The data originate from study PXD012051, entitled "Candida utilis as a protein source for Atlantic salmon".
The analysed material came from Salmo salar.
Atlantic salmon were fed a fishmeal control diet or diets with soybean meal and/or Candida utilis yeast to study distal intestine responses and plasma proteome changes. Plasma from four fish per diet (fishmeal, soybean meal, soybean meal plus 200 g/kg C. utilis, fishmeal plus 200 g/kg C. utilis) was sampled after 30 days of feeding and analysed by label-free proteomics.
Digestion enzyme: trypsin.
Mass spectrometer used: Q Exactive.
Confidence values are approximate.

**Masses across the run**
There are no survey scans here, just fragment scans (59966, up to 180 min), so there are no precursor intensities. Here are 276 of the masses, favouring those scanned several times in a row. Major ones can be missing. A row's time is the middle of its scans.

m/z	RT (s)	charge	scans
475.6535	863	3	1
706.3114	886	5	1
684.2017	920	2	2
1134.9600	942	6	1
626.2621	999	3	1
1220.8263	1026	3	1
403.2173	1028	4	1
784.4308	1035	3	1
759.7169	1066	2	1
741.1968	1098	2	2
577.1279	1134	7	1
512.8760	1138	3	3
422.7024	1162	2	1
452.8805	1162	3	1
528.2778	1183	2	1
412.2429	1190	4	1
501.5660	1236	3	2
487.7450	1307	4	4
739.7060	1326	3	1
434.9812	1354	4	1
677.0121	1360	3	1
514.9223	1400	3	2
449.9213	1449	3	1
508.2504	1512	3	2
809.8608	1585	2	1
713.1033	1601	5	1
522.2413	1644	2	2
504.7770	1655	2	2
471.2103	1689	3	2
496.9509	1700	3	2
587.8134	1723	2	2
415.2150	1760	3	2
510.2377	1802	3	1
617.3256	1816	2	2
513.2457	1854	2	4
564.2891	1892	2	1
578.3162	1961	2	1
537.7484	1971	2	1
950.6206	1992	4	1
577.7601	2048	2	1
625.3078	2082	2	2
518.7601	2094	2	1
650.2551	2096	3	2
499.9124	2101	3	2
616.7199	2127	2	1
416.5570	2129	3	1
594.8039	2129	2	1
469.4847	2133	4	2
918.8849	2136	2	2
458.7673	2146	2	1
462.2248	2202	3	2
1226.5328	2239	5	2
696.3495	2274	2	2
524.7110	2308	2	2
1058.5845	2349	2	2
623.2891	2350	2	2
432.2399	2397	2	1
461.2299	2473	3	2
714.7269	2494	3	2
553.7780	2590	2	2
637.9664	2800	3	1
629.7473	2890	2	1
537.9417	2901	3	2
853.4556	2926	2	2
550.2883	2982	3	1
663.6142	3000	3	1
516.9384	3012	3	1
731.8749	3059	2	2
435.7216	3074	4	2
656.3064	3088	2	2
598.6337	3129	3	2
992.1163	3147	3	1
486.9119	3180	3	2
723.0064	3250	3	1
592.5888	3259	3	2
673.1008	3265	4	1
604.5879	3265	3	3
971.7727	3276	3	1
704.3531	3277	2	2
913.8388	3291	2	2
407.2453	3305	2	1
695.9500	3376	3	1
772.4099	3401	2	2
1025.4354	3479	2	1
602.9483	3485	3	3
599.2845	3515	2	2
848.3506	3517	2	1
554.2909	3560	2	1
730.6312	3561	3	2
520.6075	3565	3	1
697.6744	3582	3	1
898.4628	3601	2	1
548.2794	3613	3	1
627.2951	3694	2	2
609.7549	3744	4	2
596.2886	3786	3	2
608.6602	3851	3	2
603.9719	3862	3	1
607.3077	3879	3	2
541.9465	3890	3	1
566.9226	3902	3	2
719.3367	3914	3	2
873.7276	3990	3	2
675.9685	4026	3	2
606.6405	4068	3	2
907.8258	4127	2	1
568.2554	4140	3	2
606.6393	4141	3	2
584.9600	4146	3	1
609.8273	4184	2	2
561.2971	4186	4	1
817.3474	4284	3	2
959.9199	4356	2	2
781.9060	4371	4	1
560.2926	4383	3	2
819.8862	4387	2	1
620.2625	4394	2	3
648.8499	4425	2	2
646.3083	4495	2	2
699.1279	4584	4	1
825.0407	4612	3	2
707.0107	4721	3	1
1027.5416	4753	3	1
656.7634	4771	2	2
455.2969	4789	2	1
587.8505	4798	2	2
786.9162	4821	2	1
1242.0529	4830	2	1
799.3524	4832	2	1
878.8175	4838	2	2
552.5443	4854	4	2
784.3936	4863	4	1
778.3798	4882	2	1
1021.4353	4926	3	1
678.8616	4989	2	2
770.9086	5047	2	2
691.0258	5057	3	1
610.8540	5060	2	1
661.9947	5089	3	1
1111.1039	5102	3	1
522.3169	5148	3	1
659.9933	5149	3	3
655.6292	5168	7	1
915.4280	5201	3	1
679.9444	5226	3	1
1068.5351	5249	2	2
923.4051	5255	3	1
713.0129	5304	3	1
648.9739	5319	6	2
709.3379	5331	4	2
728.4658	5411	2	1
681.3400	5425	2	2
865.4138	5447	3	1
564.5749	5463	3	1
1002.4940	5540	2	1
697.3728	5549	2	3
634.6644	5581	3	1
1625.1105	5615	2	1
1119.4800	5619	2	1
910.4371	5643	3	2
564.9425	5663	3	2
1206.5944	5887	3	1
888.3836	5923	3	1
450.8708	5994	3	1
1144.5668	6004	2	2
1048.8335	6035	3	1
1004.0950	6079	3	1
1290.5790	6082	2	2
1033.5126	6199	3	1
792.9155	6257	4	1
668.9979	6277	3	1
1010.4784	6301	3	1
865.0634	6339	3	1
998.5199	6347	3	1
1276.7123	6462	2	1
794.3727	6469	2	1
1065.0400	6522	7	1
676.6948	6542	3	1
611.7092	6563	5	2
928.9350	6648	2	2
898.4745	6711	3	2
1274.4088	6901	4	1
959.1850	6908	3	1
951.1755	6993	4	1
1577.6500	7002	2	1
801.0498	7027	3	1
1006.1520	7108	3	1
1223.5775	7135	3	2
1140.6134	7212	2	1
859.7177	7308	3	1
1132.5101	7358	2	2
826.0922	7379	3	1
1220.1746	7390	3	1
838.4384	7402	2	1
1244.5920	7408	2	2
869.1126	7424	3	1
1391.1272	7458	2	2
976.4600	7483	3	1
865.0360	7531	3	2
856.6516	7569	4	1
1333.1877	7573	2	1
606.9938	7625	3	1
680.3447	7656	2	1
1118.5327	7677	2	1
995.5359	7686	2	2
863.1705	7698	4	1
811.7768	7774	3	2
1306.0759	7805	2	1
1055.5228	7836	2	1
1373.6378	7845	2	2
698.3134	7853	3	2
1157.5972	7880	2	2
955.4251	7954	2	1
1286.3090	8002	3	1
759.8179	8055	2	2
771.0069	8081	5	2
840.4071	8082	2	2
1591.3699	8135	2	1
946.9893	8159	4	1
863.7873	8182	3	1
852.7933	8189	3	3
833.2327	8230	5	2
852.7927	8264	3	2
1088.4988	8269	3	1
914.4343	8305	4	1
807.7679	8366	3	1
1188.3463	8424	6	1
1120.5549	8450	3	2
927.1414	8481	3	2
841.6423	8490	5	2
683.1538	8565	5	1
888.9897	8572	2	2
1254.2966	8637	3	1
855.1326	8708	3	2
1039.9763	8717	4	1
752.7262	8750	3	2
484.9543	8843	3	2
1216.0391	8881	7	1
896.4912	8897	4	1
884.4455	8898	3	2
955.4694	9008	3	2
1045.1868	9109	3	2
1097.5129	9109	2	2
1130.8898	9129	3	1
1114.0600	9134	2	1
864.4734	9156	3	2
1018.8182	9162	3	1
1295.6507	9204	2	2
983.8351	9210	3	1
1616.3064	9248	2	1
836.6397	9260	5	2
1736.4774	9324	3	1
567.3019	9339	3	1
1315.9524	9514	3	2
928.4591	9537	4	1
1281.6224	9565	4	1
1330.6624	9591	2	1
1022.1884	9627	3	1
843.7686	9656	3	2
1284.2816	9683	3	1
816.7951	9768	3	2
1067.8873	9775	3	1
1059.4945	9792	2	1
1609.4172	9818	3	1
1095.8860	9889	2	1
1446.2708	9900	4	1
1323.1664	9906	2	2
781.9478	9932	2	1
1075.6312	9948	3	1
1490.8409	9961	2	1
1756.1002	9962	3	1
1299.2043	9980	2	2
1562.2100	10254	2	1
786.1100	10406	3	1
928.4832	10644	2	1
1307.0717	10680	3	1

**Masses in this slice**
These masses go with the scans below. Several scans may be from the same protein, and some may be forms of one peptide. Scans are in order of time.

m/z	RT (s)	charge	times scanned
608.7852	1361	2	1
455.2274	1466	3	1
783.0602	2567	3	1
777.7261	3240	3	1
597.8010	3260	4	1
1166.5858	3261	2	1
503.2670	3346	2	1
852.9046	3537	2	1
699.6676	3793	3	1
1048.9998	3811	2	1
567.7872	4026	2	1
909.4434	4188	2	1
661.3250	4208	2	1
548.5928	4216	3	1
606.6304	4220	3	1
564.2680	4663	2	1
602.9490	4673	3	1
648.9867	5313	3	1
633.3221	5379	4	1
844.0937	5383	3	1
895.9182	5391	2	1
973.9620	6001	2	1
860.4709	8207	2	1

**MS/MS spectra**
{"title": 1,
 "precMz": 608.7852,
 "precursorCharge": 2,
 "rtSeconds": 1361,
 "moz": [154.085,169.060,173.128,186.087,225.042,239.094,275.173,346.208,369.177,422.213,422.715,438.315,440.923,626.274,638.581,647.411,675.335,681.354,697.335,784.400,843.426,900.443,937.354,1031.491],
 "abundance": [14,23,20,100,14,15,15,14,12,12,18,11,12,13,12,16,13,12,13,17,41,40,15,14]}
Best hit: GQMGPAAEEAKQ (prob. 99%)
Source protein: Apolipoprotein A-I isoform X1 (LOC100136573, A0A1S3NQ06)
Labelled peaks: y(2)+ +KQ at 275.173 | y(3)+ +A at 346.208 | y(6)+ +AEE at 675.335 | y(8)+ +PA at 843.426 | y(8)++ at 422.213 | y(9)+ +G at 900.443 | y(10)+ +M at 1031.491 | b(2)+ +GQ at 186.087 | b(2)-NH3+ at 169.060 | PAAE internal at 369.177

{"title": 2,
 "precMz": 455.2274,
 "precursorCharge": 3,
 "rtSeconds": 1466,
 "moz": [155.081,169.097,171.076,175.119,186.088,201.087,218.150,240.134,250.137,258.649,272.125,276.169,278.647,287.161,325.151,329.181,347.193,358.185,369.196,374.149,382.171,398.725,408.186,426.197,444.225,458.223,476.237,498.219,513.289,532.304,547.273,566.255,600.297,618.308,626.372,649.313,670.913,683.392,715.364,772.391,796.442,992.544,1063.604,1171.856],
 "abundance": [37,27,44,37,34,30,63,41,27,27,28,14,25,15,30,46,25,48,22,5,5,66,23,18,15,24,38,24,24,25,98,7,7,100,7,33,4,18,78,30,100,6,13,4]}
Best hit: FKGQMGPAAEEAK (prob. 99%)
Source protein: Apolipoprotein A-I isoform X1 (LOC100136573, A0A1S3NQ06)
Labelled peaks: y(2)+ +AK at 218.150 | y(3)+ +E at 347.193 | y(4)+ +E at 476.237 | y(5)+ +A at 547.273 | y(6)+ +A at 618.308 | y(7)+ +P at 715.364 | y(7)++ at 358.185 | y(8)+ +G at 772.391 | b(2)+ +FK at 276.169 | b(6)+ at 649.313 | y(3)-H2O+ at 329.181 | y(4)-H2O+ at 458.223 | y(6)-H2O+ at 600.297 | b(4)-NH3+ at 444.225 | GP internal at 155.081 | PA internal at 169.097 | GQ internal at 186.088 | AE internal at 201.087 | PAA internal at 240.134 | AAE internal at 272.125 | GQMG internal at 374.149 | PAAEE internal at 498.219

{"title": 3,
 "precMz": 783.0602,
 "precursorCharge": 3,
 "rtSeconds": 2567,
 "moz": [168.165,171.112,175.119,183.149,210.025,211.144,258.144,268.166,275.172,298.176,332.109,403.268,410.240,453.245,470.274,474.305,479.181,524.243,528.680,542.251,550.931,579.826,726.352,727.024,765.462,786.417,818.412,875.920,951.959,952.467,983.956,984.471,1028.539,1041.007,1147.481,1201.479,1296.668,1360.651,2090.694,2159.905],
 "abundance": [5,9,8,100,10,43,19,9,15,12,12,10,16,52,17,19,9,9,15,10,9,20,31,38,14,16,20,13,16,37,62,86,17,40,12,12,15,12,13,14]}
Best hit: VAPLSEDFKGQM(ox)GPAAEEAKQK (prob. 90%)
Source protein: Apolipoprotein A-I isoform X1 (LOC100136573, A0A1S3NQ06)
Labelled peaks: y(2)+ +QK at 275.172 | y(3)+ +K at 403.268 | y(4)+ +A at 474.305 | y(10)+ at 1028.539 | y(13)+ +GQM(ox) at 1360.651 | y(15)++ +FK at 818.412 | y(16)++ +D at 875.920 | y(18)++ +SE at 983.956 | y(20)+++ +PL at 726.352 | b(2)+ +VA at 171.112 | b(3)+ +P at 268.166 | y(2)-NH3+ at 258.144 | y(15)-CH4SO++ at 786.417 | y(18)-CH4SO++ at 951.959 | PLS internal at 298.176 | SED internal at 332.109

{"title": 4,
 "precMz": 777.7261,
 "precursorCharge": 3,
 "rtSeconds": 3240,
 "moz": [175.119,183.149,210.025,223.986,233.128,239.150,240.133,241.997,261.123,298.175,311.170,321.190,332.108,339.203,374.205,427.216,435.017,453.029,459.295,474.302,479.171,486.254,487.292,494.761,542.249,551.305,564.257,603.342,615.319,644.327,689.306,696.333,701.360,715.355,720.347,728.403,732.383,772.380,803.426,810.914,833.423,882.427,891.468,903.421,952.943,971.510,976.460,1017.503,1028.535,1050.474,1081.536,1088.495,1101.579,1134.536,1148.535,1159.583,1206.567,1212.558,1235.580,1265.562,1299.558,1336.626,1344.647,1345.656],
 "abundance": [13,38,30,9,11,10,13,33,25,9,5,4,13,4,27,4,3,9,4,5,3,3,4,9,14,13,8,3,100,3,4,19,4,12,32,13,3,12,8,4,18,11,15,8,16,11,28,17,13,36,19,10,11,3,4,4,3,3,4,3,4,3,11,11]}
Against scan 3, the neutral mass is about 16.00 Da lighter. Shared peaks include that scan's y(4)+ and y(10)+. Shifted by that mass: scan 3's y(13)+ to 1344.647.
Best hit: VAPLSEDFKGQMGPAAEEAKQK (prob. 90%)
Source protein: Apolipoprotein A-I isoform X1 (LOC100136573, A0A1S3NQ06)
Labelled peaks: y(4)+ at 474.302 | y(5)+ +E at 603.342 | y(6)+ +E at 732.383 | y(7)+ +A at 803.426 | y(9)+ +PA at 971.510 | y(9)++ at 486.254 | y(10)+ +G at 1028.535 | y(11)+ +M at 1159.583 | y(12)++ +Q at 644.327 | y(13)+ +G at 1344.647 | y(6)-NH3+ at 715.355 | b(14)-H2O++ at 720.347 | y(13)+ iso1 at 1345.656

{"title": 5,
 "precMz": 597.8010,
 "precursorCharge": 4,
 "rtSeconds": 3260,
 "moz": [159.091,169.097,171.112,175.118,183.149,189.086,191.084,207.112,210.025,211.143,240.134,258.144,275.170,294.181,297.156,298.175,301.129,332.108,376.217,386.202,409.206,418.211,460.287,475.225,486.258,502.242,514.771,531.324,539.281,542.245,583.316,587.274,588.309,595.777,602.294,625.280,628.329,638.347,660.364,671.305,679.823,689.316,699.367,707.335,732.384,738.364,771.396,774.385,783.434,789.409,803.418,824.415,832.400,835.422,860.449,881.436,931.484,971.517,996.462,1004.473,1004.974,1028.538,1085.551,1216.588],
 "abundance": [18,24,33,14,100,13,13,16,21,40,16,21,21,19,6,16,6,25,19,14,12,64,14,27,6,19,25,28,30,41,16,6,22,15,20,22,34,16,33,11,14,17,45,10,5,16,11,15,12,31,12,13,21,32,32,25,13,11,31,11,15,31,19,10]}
Compared with scan 4, the neutral mass is about 57.02 Da heavier. Shifted by that mass: scan 4's y(4)+ to 531.324, y(5)+ to 660.364, y(6)+ to 789.409, y(7)+ to 860.449, y(9)+ to 1028.538.
Best hit: VAPLSEDFKGQMGPAAEEAK(cam)QK (prob. 90%)
Source protein: Apolipoprotein A-I isoform X1 (LOC100136573, A0A1S3NQ06)
Labelled peaks: y(2)+ +QK at 275.170 | y(3)+ +K(cam) at 460.287 | y(4)+ +A at 531.324 | y(5)+ +E at 660.364 | y(6)+ +E at 789.409 | y(7)+ +A at 860.449 | y(8)+ +A at 931.484 | y(9)+ +P at 1028.538 | y(9)++ at 514.771 | y(10)+ +G at 1085.551 | y(11)+ +M at 1216.588 | y(18)++ at 1004.473 | b(2)+ +VA at 171.112 | y(2)-NH3+ at 258.144 | y(6)-H2O+ at 771.396 | y(6)-H2O++ at 386.202 | PAA internal at 240.134 | GPAA internal at 297.156 | PLS internal at 298.175 | SED internal at 332.108 | PLSED internal at 542.245 | PLSEDF internal at 689.316 | y(18)++ iso1 at 1004.974

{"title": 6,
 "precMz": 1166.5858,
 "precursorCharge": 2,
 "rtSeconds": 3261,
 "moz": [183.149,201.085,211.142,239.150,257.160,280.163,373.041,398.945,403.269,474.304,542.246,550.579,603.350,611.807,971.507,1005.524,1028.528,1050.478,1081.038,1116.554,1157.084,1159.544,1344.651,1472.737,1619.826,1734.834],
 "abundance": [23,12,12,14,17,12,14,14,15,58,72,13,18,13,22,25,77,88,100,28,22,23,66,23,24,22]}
Best hit: VAPLSEDFKGQMGPAAEEAKQK selected as M+1 (prob. 99%)
Source protein: Apolipoprotein A-I isoform X1 (LOC100136573, A0A1S3NQ06)
Labelled peaks: y(3)+ +KQK at 403.269 | y(4)+ +A at 474.304 | y(5)+ +E at 603.350 | y(9)+ at 971.507 | y(10)+ +G at 1028.528 | y(13)+ +GQM at 1344.651 | y(14)+ +K at 1472.737 | y(15)+ +F at 1619.826 | y(16)+ +D at 1734.834 | y(20)++ at 1081.038 | y(21)++ +A at 1116.554 | y(2)-H2O+ at 257.160 | p-H2O++ at 1157.084 | PL-CO internal at 183.149 | AE internal at 201.085 | PL internal at 211.142 | PLSED internal at 542.246

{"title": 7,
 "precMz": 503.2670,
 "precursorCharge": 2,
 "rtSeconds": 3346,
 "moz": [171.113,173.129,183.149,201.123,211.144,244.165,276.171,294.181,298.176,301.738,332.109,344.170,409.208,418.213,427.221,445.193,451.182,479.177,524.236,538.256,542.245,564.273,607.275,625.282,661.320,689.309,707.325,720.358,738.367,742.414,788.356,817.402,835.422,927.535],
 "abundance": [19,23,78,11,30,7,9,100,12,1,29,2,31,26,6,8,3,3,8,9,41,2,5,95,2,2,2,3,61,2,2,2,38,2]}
Best hit: VAPLSEDFK (prob. 99%)
Source protein: Apolipoprotein A-I isoform X1 (LOC100136573, A0A1S3NQ06)
Labelled peaks: y(2)+ +FK at 294.181 | y(3)+ +D at 409.208 | y(4)+ +E at 538.256 | y(5)+ +S at 625.282 | y(6)+ +L at 738.367 | y(7)+ +P at 835.422 | y(7)++ at 418.213 | b(2)+ +VA at 171.113 | y(2)-H2O+ at 276.171 | y(5)-H2O+ at 607.275 | y(6)-H2O+ at 720.358 | y(7)-H2O+ at 817.402 | LS-CO internal at 173.129 | PL-CO internal at 183.149 | LS internal at 201.123 | PL internal at 211.144 | PLS internal at 298.176 | SED internal at 332.109 | PLSE internal at 427.221 | LSED internal at 445.193 | SEDF internal at 479.177 | PLSED internal at 542.245 | PLSEDF internal at 689.309

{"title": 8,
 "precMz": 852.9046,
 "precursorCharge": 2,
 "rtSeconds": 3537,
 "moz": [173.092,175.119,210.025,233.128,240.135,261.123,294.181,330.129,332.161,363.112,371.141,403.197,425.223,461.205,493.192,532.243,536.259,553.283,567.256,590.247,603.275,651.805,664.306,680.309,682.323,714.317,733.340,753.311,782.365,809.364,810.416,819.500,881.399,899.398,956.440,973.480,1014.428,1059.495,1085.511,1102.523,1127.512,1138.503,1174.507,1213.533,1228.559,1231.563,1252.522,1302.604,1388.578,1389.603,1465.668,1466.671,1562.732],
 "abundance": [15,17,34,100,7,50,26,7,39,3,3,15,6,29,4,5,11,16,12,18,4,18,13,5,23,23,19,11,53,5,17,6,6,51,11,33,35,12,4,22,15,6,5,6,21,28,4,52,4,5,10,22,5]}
Best hit: AAPYAEEYKEQMFK (prob. 99%)
Source protein: Apolipoprotein A-I isoform X1 (LOC100136573, A0A1S3NQ06)
Labelled peaks: y(2)+ +FK at 294.181 | y(3)+ +M at 425.223 | y(4)+ +Q at 553.283 | y(5)+ +E at 682.323 | y(6)+ +K at 810.416 | y(7)+ +Y at 973.480 | y(8)+ +E at 1102.523 | y(9)+ +E at 1231.563 | y(10)+ +A at 1302.604 | y(10)++ at 651.805 | y(11)+ +Y at 1465.668 | y(11)++ at 733.340 | y(12)+ +P at 1562.732 | b(3)+ +AAP at 240.135 | b(4)+ +Y at 403.197 | b(6)+ +AE at 603.275 | y(4)-NH3+ at 536.259 | y(5)-H2O+ at 664.306 | y(8)-NH3+ at 1085.511 | b(7)-H2O+ at 714.317 | AEE internal at 330.129 | APY internal at 332.161 | PYAE internal at 461.205 | YAEE internal at 493.192 | PYAEE internal at 590.247 | PYAEEY internal at 753.311

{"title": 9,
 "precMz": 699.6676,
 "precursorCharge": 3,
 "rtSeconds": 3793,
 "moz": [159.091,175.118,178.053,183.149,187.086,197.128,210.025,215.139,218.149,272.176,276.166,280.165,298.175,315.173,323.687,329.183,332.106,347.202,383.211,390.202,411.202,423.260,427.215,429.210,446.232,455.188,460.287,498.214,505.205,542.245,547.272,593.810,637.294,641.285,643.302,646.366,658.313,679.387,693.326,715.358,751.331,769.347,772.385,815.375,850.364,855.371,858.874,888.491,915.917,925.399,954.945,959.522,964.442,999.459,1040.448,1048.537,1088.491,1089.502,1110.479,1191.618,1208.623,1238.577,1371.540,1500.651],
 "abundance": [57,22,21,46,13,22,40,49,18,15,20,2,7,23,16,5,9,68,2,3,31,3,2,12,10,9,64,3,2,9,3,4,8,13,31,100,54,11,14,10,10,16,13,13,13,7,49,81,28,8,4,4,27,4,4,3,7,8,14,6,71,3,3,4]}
Best hit: no confident match

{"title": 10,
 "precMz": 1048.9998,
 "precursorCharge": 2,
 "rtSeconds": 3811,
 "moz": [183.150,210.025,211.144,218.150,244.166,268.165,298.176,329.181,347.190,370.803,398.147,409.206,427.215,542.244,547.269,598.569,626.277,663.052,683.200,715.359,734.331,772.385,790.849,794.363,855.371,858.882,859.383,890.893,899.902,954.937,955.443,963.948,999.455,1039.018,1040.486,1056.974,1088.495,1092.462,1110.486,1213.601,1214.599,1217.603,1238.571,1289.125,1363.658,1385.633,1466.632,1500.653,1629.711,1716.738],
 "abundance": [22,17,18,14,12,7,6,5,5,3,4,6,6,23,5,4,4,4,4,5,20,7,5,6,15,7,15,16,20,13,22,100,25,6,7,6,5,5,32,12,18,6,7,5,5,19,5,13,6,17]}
Against scan 2, this peptide measures about 733.32 Da heavier. Recurring here: that scan's y(2)+, y(3)+, y(5)+, y(7)+ and y(8)+.
Best hit: VAPLSEDFKGQMGPAAEEAK, carrying a sodium ion in place of a proton (+21.982 Da) at an undetermined site (prob. 90%)
Source protein: Apolipoprotein A-I isoform X1 (LOC100136573, A0A1S3NQ06)
Labelled peaks: y(2)+ +AK at 218.150 | y(3)+ +E at 347.190 | y(5)+ +AE at 547.269 | y(7)+ +PA at 715.359 | y(8)+ +G at 772.385 | y(11)+ +GQM at 1088.495 | y(13)+ +FK at 1363.658 | y(14)+ +D(na) at 1500.653 | y(15)+ +E at 1629.711 | y(16)+ +S at 1716.738 | y(16)++ at 858.882 | y(18)++ +PL at 963.948 | y(19)++ +A at 999.455 | b(3)+ +VAP at 268.165 | b(7)+ at 734.331 | y(3)-H2O+ at 329.181 | y(18)-H2O++ at 954.937 | y(18)-NH3++ at 955.443 | p-NH3++ at 1040.486 | PL-CO internal at 183.150 | PL internal at 211.144 | PLS internal at 298.176 | PLSE internal at 427.215

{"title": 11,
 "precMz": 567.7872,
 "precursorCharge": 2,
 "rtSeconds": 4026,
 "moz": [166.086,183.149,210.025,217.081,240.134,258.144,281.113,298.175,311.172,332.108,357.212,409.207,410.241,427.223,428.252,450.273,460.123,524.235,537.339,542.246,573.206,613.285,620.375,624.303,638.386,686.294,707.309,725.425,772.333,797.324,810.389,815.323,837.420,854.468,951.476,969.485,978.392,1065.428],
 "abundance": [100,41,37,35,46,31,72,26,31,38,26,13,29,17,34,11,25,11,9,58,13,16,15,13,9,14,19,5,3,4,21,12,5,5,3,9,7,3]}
Best hit: EKVAPLSEDF (prob. 99%)
Source protein: Apolipoprotein A-I isoform X1 (LOC100136573, A0A1S3NQ06)
Labelled peaks: y(1)+ +F at 166.086 | y(2)+ +D at 281.113 | b(2)+ +EK at 258.144 | b(3)+ +V at 357.212 | b(4)+ +A at 428.252 | b(6)+ +PL at 638.386 | b(7)+ +S at 725.425 | b(8)+ +E at 854.468 | b(9)+ +D at 969.485 | b(2)-H2O+ at 240.134 | b(4)-H2O+ at 410.241 | b(6)-H2O+ at 620.375 | b(9)-H2O+ at 951.476 | SE internal at 217.081 | PLS internal at 298.175 | SED internal at 332.108 | PLSED internal at 542.246

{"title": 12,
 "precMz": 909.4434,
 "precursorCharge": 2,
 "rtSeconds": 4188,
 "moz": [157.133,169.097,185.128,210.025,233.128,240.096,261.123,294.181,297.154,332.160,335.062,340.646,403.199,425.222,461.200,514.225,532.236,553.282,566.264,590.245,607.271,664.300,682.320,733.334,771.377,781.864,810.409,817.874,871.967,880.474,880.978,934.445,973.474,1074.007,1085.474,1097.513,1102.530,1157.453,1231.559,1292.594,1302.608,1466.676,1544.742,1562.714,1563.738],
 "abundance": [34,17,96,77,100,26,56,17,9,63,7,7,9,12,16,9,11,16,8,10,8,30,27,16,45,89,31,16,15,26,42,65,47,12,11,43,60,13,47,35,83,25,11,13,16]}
Relative to scan 8, this peptide measures about 113.08 Da heavier. Recurring here: that scan's y(5)+, y(6)+, y(7)+, y(8)+, y(9)+, y(10)+, y(11)++ and y(12)+.
Best hit: LAAPYAEEYKEQMFK (prob. 99%)
Source protein: Apolipoprotein A-I isoform X1 (LOC100136573, A0A1S3NQ06)
Labelled peaks: y(2)+ +FK at 294.181 | y(3)+ +M at 425.222 | y(4)+ +Q at 553.282 | y(5)+ +E at 682.320 | y(6)+ +K at 810.409 | y(7)+ +Y at 973.474 | y(8)+ +E at 1102.530 | y(9)+ +E at 1231.559 | y(10)+ +A at 1302.608 | y(11)++ +Y at 733.334 | y(12)+ +P at 1562.714 | y(12)++ at 781.864 | b(2)+ +LA at 185.128 | y(5)-H2O+ at 664.300 | y(9)-H2O++ at 607.271 | a(2)+ at 157.133 | AP internal at 169.097 | PY-CO internal at 233.128 | PY internal at 261.123 | APY internal at 332.160 | AAPY internal at 403.199 | PYAE internal at 461.200 | PYAEE internal at 590.245

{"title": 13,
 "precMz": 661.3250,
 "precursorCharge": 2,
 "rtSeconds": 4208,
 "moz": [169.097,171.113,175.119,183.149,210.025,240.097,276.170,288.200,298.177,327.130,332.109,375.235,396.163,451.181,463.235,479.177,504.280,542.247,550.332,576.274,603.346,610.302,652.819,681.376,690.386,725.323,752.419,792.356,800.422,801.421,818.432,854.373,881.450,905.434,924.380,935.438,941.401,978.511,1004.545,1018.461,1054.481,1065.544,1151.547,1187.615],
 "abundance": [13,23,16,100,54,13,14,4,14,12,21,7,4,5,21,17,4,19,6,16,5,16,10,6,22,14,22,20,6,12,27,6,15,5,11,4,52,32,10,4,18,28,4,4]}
Relative to scan 7, this peptide measures about 316.12 Da heavier. Recurring here: scan 7's b(2)+. Moved by the same mass: scan 7's y(2)+ to 610.302 (y(5)+ here), y(3)+ to 725.323 (y(6)+ here), y(4)+ to 854.373 (y(7)+ here), y(5)+ to 941.401 (y(8)+ here), y(6)+ to 1054.481 (y(9)+ here).
Best hit: VAPLSEDFKGQM (prob. 99%)
Source protein: Apolipoprotein A-I isoform X1 (LOC100136573, A0A1S3NQ06)
Labelled peaks: y(4)+ at 463.235 | y(5)+ +F at 610.302 | y(6)+ +D at 725.323 | y(7)+ +E at 854.373 | y(8)+ +S at 941.401 | y(9)+ +L at 1054.481 | y(10)+ +P at 1151.547 | y(10)++ at 576.274 | b(2)+ +VA at 171.113 | y(8)-NH3+ at 924.380 | p-NH3++ at 652.819 | PLS internal at 298.177 | SED internal at 332.109 | SEDF internal at 479.177 | PLSED internal at 542.247

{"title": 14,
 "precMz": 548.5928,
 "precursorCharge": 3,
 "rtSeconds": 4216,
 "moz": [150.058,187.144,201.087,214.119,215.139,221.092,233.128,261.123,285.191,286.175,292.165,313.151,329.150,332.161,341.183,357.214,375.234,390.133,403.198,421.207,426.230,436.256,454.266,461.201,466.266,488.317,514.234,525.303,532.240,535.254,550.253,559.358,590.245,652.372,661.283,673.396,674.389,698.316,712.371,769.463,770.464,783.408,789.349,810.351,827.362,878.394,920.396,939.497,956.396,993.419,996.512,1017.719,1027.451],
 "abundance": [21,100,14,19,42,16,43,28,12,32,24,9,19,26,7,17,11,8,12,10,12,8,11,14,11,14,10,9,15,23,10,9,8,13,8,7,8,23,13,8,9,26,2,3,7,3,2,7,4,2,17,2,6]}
Best hit: TLAAPYAEEYKEQM (prob. 99%)
Source protein: Apolipoprotein A-I isoform X1 (LOC100136573, A0A1S3NQ06)
Labelled peaks: y(1)+ +M at 150.058 | y(4)+ +KEQ at 535.254 | y(5)+ +Y at 698.316 | y(6)+ +E at 827.362 | y(7)+ +E at 956.396 | y(8)+ +A at 1027.451 | b(2)+ +TL at 215.139 | b(3)+ +A at 286.175 | b(4)+ +A at 357.214 | b(5)+ +P at 454.266 | y(3)-NH3+ at 390.133 | b(5)-H2O+ at 436.256 | a(2)+ at 187.144 | APY internal at 332.161 | AAPY internal at 403.198 | EYK internal at 421.207 | PYAE internal at 461.201 | EEYK internal at 550.253 | PYAEE internal at 590.245

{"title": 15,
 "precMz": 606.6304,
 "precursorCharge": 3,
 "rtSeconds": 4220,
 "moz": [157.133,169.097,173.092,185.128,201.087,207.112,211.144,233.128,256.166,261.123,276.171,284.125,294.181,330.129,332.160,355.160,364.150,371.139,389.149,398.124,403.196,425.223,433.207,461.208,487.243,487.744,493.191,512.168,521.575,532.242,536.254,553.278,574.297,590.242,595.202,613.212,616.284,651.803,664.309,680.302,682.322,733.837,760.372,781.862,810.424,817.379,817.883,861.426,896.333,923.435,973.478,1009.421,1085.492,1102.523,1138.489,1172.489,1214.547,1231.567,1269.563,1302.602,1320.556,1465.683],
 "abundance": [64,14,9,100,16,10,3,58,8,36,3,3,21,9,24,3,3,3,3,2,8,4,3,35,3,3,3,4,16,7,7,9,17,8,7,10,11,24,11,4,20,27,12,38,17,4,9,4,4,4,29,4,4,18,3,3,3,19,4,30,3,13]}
Same neutral mass as scan 12, in a different charge state. The peaks in common include scan 12's y(4)+, y(5)+, y(6)+, y(7)+, y(8)+, y(9)+, y(10)+ and y(12)++.
Best hit: LAAPYAEEYKEQMFK (prob. 99%)
Source protein: Apolipoprotein A-I isoform X1 (LOC100136573, A0A1S3NQ06)
Labelled peaks: y(2)+ +FK at 294.181 | y(3)+ +M at 425.223 | y(4)+ +Q at 553.278 | y(5)+ +E at 682.322 | y(6)+ +K at 810.424 | y(7)+ +Y at 973.478 | y(7)++ at 487.243 | y(8)+ +E at 1102.523 | y(9)+ +E at 1231.567 | y(9)++ at 616.284 | y(10)+ +A at 1302.602 | y(10)++ at 651.803 | y(11)+ +Y at 1465.683 | y(12)++ +P at 781.862 | y(12)+++ at 521.575 | y(13)++ +A at 817.379 | b(2)+ +LA at 185.128 | b(3)+ +A at 256.166 | y(2)-H2O+ at 276.171 | y(4)-NH3+ at 536.254 | y(5)-H2O+ at 664.309 | y(8)-NH3+ at 1085.492 | y(9)-NH3+ at 1214.547 | a(2)+ at 157.133 | AP internal at 169.097 | AE-CO internal at 173.092 | AE internal at 201.087 | PY-CO internal at 233.128 | PY internal at 261.123 | AEE internal at 330.129 | APY internal at 332.160 | YAE internal at 364.150 | EQM-H2O internal at 371.139 | EQM internal at 389.149 | AAPY internal at 403.196 | YAEE internal at 493.191 | PYAEE internal at 590.242 | y(7)++ iso1 at 487.744

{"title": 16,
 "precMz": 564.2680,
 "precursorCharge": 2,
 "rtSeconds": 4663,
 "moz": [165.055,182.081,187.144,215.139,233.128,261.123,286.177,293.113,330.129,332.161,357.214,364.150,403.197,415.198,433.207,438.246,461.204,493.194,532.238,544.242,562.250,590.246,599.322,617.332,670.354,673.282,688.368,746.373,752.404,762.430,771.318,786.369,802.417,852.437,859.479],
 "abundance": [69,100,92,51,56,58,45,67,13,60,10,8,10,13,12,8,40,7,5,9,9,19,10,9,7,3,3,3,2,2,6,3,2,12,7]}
Compared with scan 14, this peptide measures about 516.24 Da lighter. Shared peaks include that scan's b(2)+, b(3)+ and b(4)+. Moved by the same mass: scan 14's y(5)+ to 182.081 (y(1)+ here).
Best hit: TLAAPYAEEY (prob. 99%)
Source protein: Apolipoprotein A-I isoform X1 (LOC100136573, A0A1S3NQ06)
Labelled peaks: y(1)+ +Y at 182.081 | y(6)+ at 771.318 | b(2)+ +TL at 215.139 | b(3)+ +A at 286.177 | b(4)+ +A at 357.214 | b(6)+ +PY at 617.332 | b(7)+ +A at 688.368 | y(2)-H2O+ at 293.113 | y(4)-H2O+ at 493.194 | b(6)-H2O+ at 599.322 | b(7)-H2O+ at 670.354 | a(2)+ at 187.144 | PY-CO internal at 233.128 | PY internal at 261.123 | AEE internal at 330.129 | APY internal at 332.161 | YAE internal at 364.150 | AAPY internal at 403.197 | PYAE internal at 461.204 | PYAEE internal at 590.246

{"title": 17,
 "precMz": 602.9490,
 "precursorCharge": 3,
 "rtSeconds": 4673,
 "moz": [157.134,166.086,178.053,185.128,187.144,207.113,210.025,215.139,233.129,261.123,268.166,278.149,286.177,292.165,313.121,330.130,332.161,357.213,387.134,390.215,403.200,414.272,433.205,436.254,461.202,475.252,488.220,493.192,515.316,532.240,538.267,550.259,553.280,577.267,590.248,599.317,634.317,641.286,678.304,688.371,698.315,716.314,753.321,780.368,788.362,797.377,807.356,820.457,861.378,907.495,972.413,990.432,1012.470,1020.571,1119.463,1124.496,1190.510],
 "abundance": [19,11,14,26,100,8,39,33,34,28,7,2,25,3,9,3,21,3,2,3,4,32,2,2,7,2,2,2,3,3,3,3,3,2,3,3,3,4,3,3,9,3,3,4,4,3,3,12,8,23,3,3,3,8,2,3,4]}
Against scan 14, this peptide measures about 163.07 Da heavier. Recurring here: that scan's b(2)+, b(3)+ and b(4)+. Shifted by that mass: scan 14's y(1)+ to 313.121 (y(2)+ here), y(4)+ to 698.315 (y(5)+ here), y(5)+ to 861.378 (y(6)+ here), y(6)+ to 990.432 (y(7)+ here), y(7)+ to 1119.463 (y(8)+ here).
Best hit: TLAAPYAEEYKEQM(ox)F (prob. 99%)
Source protein: Apolipoprotein A-I isoform X1 (LOC100136573, A0A1S3NQ06)
Labelled peaks: y(1)+ +F at 166.086 | y(2)+ +M(ox) at 313.121 | y(5)+ +KEQ at 698.315 | y(6)+ +Y at 861.378 | y(7)+ +E at 990.432 | y(8)+ +E at 1119.463 | y(9)+ +A at 1190.510 | b(2)+ +TL at 215.139 | b(3)+ +A at 286.177 | b(4)+ +A at 357.213 | b(7)+ +PYA at 688.371 | y(5)-CH4SO+ at 634.317 | y(7)-H2O+ at 972.413 | b(3)-H2O+ at 268.166 | b(5)-H2O+ at 436.254 | b(6)-H2O+ at 599.317 | a(2)+ at 187.144 | AEE internal at 330.130 | APY internal at 332.161 | AAPY internal at 403.200 | PYAE internal at 461.202 | YAEE internal at 493.192 | PYAEE internal at 590.248

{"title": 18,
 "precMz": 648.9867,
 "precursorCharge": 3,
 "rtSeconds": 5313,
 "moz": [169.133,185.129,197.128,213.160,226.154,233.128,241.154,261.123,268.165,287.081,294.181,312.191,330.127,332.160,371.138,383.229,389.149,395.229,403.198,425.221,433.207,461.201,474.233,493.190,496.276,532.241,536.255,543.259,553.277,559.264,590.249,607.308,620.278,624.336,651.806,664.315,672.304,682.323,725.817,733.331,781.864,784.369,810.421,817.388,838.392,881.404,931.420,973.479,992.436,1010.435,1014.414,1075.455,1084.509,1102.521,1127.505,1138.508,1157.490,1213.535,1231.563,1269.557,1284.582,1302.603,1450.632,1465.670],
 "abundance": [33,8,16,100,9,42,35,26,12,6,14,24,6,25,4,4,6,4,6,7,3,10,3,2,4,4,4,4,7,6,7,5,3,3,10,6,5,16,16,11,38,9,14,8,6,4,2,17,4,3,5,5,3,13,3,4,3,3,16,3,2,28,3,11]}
Against scan 12, this peptide measures about 127.07 Da heavier. Recurring here: scan 12's y(5)+, y(6)+, y(7)+, y(8)+, y(9)+, y(10)+, y(11)++ and y(12)++. Shifted by that mass: scan 12's b(2)+ to 312.191 (b(3)+ here).
Best hit: (+26)-TLAAPYAEEYKEQMFK (prob. 85%)
Source protein: Apolipoprotein A-I isoform X1 (LOC100136573, A0A1S3NQ06)
Labelled peaks: y(2)+ +FK at 294.181 | y(3)+ +M at 425.221 | y(4)+ +Q at 553.277 | y(5)+ +E at 682.323 | y(6)+ +K at 810.421 | y(7)+ +Y at 973.479 | y(8)+ +E at 1102.521 | y(9)+ +E at 1231.563 | y(10)+ +A at 1302.603 | y(10)++ at 651.806 | y(11)+ +Y at 1465.670 | y(11)++ at 733.331 | y(12)++ +P at 781.864 | y(13)++ +A at 817.388 | b(2)+ +(+26)-TL at 241.154 | b(3)+ +A at 312.191 | b(4)+ +A at 383.229 | y(4)-NH3+ at 536.255 | y(5)-H2O+ at 664.315 | y(8)-H2O+ at 1084.509 | y(10)-H2O+ at 1284.582 | a(2)+ at 213.160 | LA internal at 185.129 | PY-CO internal at 233.128 | PY internal at 261.123 | AEE internal at 330.127 | APY internal at 332.160 | EQM-H2O internal at 371.138 | EQM internal at 389.149 | AAPY internal at 403.198 | PYAE internal at 461.201 | YAEE internal at 493.190 | PYAEE internal at 590.249

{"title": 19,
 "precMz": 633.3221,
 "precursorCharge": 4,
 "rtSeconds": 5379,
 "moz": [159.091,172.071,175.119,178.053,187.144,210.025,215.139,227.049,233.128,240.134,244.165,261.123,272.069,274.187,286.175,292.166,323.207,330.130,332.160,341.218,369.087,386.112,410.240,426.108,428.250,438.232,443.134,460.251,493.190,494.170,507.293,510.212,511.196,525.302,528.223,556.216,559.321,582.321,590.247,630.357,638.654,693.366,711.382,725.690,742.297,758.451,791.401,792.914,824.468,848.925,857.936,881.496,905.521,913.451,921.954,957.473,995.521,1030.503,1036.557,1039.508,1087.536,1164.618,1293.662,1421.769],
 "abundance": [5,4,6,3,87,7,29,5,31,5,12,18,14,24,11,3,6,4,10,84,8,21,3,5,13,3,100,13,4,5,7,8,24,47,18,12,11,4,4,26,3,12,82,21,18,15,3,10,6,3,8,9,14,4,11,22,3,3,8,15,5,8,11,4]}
Relative to scan 14, the neutral mass is about 886.50 Da heavier. Shared peaks include that scan's b(2)+ and b(3)+. Shifted by that mass: that scan's y(1)+ to 1036.557 (y(9)+ here), y(4)+ to 1421.769 (y(12)+ here).
Best hit: TLAAPYAEEYKEQMFKAVGEVR (prob. 99%)
Source protein: Apolipoprotein A-I isoform X1 (LOC100136573, A0A1S3NQ06)
Labelled peaks: y(1)+ +R at 175.119 | y(2)+ +V at 274.187 | y(4)+ +GE at 460.251 | y(5)+ +V at 559.321 | y(6)+ +A at 630.357 | y(7)+ +K at 758.451 | y(8)+ +F at 905.521 | y(9)+ +M at 1036.557 | y(10)+ +Q at 1164.618 | y(11)+ +E at 1293.662 | y(12)+ +K at 1421.769 | y(12)++ at 711.382 | y(13)++ +Y at 792.914 | y(15)++ +EE at 921.954 | y(16)++ +A at 957.473 | y(16)+++ at 638.654 | y(18)++ +PY at 1087.536 | b(2)+ +TL at 215.139 | b(3)+ +A at 286.175 | y(14)-NH3++ at 848.925 | y(15)-NH3++ at 913.451 | a(2)+ at 187.144 | PY-CO internal at 233.128 | AAP internal at 240.134 | PY internal at 261.123 | YK internal at 292.166 | AEE internal at 330.130 | APY internal at 332.160 | YAEE internal at 493.190 | PYAEE internal at 590.247

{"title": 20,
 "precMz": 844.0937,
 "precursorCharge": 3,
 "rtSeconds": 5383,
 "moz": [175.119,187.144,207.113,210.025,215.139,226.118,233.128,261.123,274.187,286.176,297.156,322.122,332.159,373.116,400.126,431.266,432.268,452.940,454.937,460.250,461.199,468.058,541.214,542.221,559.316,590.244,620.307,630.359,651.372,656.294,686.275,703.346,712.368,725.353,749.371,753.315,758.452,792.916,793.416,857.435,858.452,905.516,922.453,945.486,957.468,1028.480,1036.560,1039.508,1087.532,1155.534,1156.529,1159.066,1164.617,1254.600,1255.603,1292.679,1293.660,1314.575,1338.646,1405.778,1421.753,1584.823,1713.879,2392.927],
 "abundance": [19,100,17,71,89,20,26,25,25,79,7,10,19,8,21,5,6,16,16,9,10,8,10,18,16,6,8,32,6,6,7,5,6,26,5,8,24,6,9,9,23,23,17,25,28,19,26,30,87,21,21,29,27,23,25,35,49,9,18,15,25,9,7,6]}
The same neutral mass as scan 19, in a different charge state and at about the same time. Recurring here: that scan's y(8)+, y(9)+, y(10)+, y(11)+, y(12)+, y(13)++, y(16)++ and y(18)++.
Best hit: TLAAPYAEEYKEQMFKAVGEVR (prob. 99%)
Source protein: Apolipoprotein A-I isoform X1 (LOC100136573, A0A1S3NQ06)
Labelled peaks: y(1)+ +R at 175.119 | y(2)+ +V at 274.187 | y(4)+ +GE at 460.250 | y(5)+ +V at 559.316 | y(6)+ +A at 630.359 | y(7)+ +K at 758.452 | y(8)+ +F at 905.516 | y(9)+ +M at 1036.560 | y(10)+ +Q at 1164.617 | y(11)+ +E at 1293.660 | y(12)+ +K at 1421.753 | y(13)+ +Y at 1584.823 | y(13)++ at 792.916 | y(14)++ +E at 857.435 | y(16)++ +AE at 957.468 | y(18)++ +PY at 1087.532 | b(2)+ +TL at 215.139 | b(3)+ +A at 286.176 | a(2)+ at 187.144 | PY-CO internal at 233.128 | PY internal at 261.123 | APY internal at 332.159 | PYAE internal at 461.199 | PYAEE internal at 590.244 | y(13)++ iso1 at 793.416

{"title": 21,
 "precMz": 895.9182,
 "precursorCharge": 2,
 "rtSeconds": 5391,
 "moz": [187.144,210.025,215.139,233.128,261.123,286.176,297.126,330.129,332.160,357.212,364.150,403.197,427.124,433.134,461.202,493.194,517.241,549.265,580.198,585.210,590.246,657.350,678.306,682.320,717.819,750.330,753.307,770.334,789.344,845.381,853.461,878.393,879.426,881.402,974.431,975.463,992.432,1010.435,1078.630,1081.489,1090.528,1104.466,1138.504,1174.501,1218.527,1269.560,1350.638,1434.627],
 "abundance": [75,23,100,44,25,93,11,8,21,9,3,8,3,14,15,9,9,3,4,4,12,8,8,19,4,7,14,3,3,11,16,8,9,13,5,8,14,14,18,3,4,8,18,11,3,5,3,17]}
Against scan 17, this peptide measures about 16.00 Da lighter. Shared peaks include that scan's b(2)+, b(3)+ and b(4)+. Moved by the same mass: that scan's y(2)+ to 297.126, y(5)+ to 682.320, y(6)+ to 845.381, y(7)+ to 974.431, y(9)+ to 1174.501.
Best hit: TLAAPYAEEYKEQMF (prob. 99%)
Source protein: Apolipoprotein A-I isoform X1 (LOC100136573, A0A1S3NQ06)
Labelled peaks: y(2)+ +MF at 297.126 | y(5)+ +KEQ at 682.320 | y(6)+ +Y at 845.381 | y(7)+ +E at 974.431 | y(9)+ +AE at 1174.501 | y(11)+ +PY at 1434.627 | y(11)++ at 717.819 | b(2)+ +TL at 215.139 | b(3)+ +A at 286.176 | b(4)+ +A at 357.212 | a(2)+ at 187.144 | PY-CO internal at 233.128 | PY internal at 261.123 | AEE internal at 330.129 | APY internal at 332.160 | YAE internal at 364.150 | AAPY internal at 403.197 | PYAE internal at 461.202 | YAEE internal at 493.194 | KEQM internal at 517.241 | YKEQ internal at 549.265 | PYAEE internal at 590.246 | PYAEEY internal at 753.307

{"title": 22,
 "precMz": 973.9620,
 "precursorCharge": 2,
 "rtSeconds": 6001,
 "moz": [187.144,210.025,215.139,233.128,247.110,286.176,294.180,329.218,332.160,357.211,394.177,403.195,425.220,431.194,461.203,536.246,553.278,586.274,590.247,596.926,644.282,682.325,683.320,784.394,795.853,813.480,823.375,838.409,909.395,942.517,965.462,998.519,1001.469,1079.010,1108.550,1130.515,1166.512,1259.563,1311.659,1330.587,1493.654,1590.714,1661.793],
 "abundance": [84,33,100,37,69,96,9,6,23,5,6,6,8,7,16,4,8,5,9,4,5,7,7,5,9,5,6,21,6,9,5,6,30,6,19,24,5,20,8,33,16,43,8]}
Against scan 18, this peptide measures about 1.97 Da heavier. The peaks in common include that scan's y(2)+, y(3)+, y(4)+ and y(5)+.
Best hit: TLAAPYAEEYK(fo)EQMFK (prob. 90%)
Source protein: Apolipoprotein A-I isoform X1 (LOC100136573, A0A1S3NQ06)
Labelled peaks: y(2)+ +FK at 294.180 | y(3)+ +M at 425.220 | y(4)+ +Q at 553.278 | y(5)+ +E at 682.325 | y(6)+ +K(fo) at 838.409 | y(7)+ +Y at 1001.469 | y(8)+ +E at 1130.515 | y(9)+ +E at 1259.563 | y(10)+ +A at 1330.587 | y(11)+ +Y at 1493.654 | y(12)+ +P at 1590.714 | y(12)++ at 795.853 | b(2)+ +TL at 215.139 | b(3)+ +A at 286.176 | b(4)+ +A at 357.211 | y(4)-NH3+ at 536.246 | a(2)+ at 187.144 | a(4)+ at 329.218 | APY internal at 332.160 | AAPY internal at 403.195 | PYAE internal at 461.203 | PYAEE internal at 590.247

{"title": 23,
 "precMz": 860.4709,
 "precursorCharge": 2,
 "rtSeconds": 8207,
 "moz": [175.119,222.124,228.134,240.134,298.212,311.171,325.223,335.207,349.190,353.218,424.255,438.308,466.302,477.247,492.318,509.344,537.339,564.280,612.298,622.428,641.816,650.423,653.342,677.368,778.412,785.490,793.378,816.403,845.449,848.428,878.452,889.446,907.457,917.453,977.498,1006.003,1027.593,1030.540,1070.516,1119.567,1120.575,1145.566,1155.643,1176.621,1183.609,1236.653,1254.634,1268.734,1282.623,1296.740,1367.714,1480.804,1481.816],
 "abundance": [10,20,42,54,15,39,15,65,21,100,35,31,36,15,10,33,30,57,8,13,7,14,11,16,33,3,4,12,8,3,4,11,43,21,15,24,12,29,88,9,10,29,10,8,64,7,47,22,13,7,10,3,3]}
Best hit: (pyro)-QKLLALYETISQAMK (prob. 99%)
Source protein: Apolipoprotein A-I isoform X1 (LOC100136573, A0A1S3NQ06)
Labelled peaks: y(3)+ +AMK at 349.190 | y(4)+ +Q at 477.247 | y(5)+ +S at 564.280 | y(6)+ +I at 677.368 | y(7)+ +T at 778.412 | y(8)+ +E at 907.457 | y(9)+ +Y at 1070.516 | y(10)+ +L at 1183.609 | y(11)+ +A at 1254.634 | y(12)+ +L at 1367.714 | y(13)+ +L at 1480.804 | b(2)+ +(pyro)-QK at 240.134 | b(3)+ +L at 353.218 | b(4)+ +L at 466.302 | b(5)+ +A at 537.339 | b(6)+ +L at 650.423 | y(8)-H2O+ at 889.446 | b(2)-H2O+ at 222.124 | b(3)-H2O+ at 335.207 | a(3)+ at 325.223 | a(4)+ at 438.308 | a(5)+ at 509.344 | a(6)+ at 622.428 | LLA internal at 298.212 | y(13)+ iso1 at 1481.816

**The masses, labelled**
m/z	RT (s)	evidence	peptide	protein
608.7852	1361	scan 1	GQMGPAAEEAKQ	Apolipoprotein A-I isoform X1 (A0A1S3NQ06)
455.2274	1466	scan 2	FKGQMGPAAEEAK	Apolipoprotein A-I isoform X1 (A0A1S3NQ06)
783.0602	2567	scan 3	VAPLSEDFKGQM(ox)GPAAEEAKQK	Apolipoprotein A-I isoform X1 (A0A1S3NQ06)
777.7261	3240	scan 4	VAPLSEDFKGQMGPAAEEAKQK	Apolipoprotein A-I isoform X1 (A0A1S3NQ06)
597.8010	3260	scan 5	VAPLSEDFKGQMGPAAEEAK(cam)QK	Apolipoprotein A-I isoform X1 (A0A1S3NQ06)
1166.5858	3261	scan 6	VAPLSEDFKGQMGPAAEEAKQK selected as M+1	Apolipoprotein A-I isoform X1 (A0A1S3NQ06)
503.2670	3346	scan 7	VAPLSEDFK	Apolipoprotein A-I isoform X1 (A0A1S3NQ06)
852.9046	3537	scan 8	AAPYAEEYKEQMFK	Apolipoprotein A-I isoform X1 (A0A1S3NQ06)
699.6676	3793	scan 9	unknown	-
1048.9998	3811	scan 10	VAPLSEDFKGQMGPAAEEAK, carrying a sodium ion in place of a proton (+21.982 Da) at an undetermined site	Apolipoprotein A-I isoform X1 (A0A1S3NQ06)
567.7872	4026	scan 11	EKVAPLSEDF	Apolipoprotein A-I isoform X1 (A0A1S3NQ06)
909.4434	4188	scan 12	LAAPYAEEYKEQMFK	Apolipoprotein A-I isoform X1 (A0A1S3NQ06)
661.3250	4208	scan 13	VAPLSEDFKGQM	Apolipoprotein A-I isoform X1 (A0A1S3NQ06)
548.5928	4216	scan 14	TLAAPYAEEYKEQM	Apolipoprotein A-I isoform X1 (A0A1S3NQ06)
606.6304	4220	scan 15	LAAPYAEEYKEQMFK	Apolipoprotein A-I isoform X1 (A0A1S3NQ06)
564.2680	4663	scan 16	TLAAPYAEEY	Apolipoprotein A-I isoform X1 (A0A1S3NQ06)
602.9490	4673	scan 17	TLAAPYAEEYKEQM(ox)F	Apolipoprotein A-I isoform X1 (A0A1S3NQ06)
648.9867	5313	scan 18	(+26)-TLAAPYAEEYKEQMFK	Apolipoprotein A-I isoform X1 (A0A1S3NQ06)
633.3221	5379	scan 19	TLAAPYAEEYKEQMFKAVGEVR	Apolipoprotein A-I isoform X1 (A0A1S3NQ06)
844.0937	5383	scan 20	TLAAPYAEEYKEQMFKAVGEVR	Apolipoprotein A-I isoform X1 (A0A1S3NQ06)
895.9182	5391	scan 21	TLAAPYAEEYKEQMF	Apolipoprotein A-I isoform X1 (A0A1S3NQ06)
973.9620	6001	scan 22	TLAAPYAEEYK(fo)EQMFK	Apolipoprotein A-I isoform X1 (A0A1S3NQ06)
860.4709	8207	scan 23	(pyro)-QKLLALYETISQAMK	Apolipoprotein A-I isoform X1 (A0A1S3NQ06)

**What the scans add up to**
- Scans 1, 2, 3, 4, 5, 6, 7, 8, 10, 11, 12, 13, 14, 15, 16, 17, 18, 19, 20, 21, 22 and 23: 15 peptides of Apolipoprotein A-I isoform X1 (LOC100136573, A0A1S3NQ06). These scans cover residues 203-261 of its 262 residues.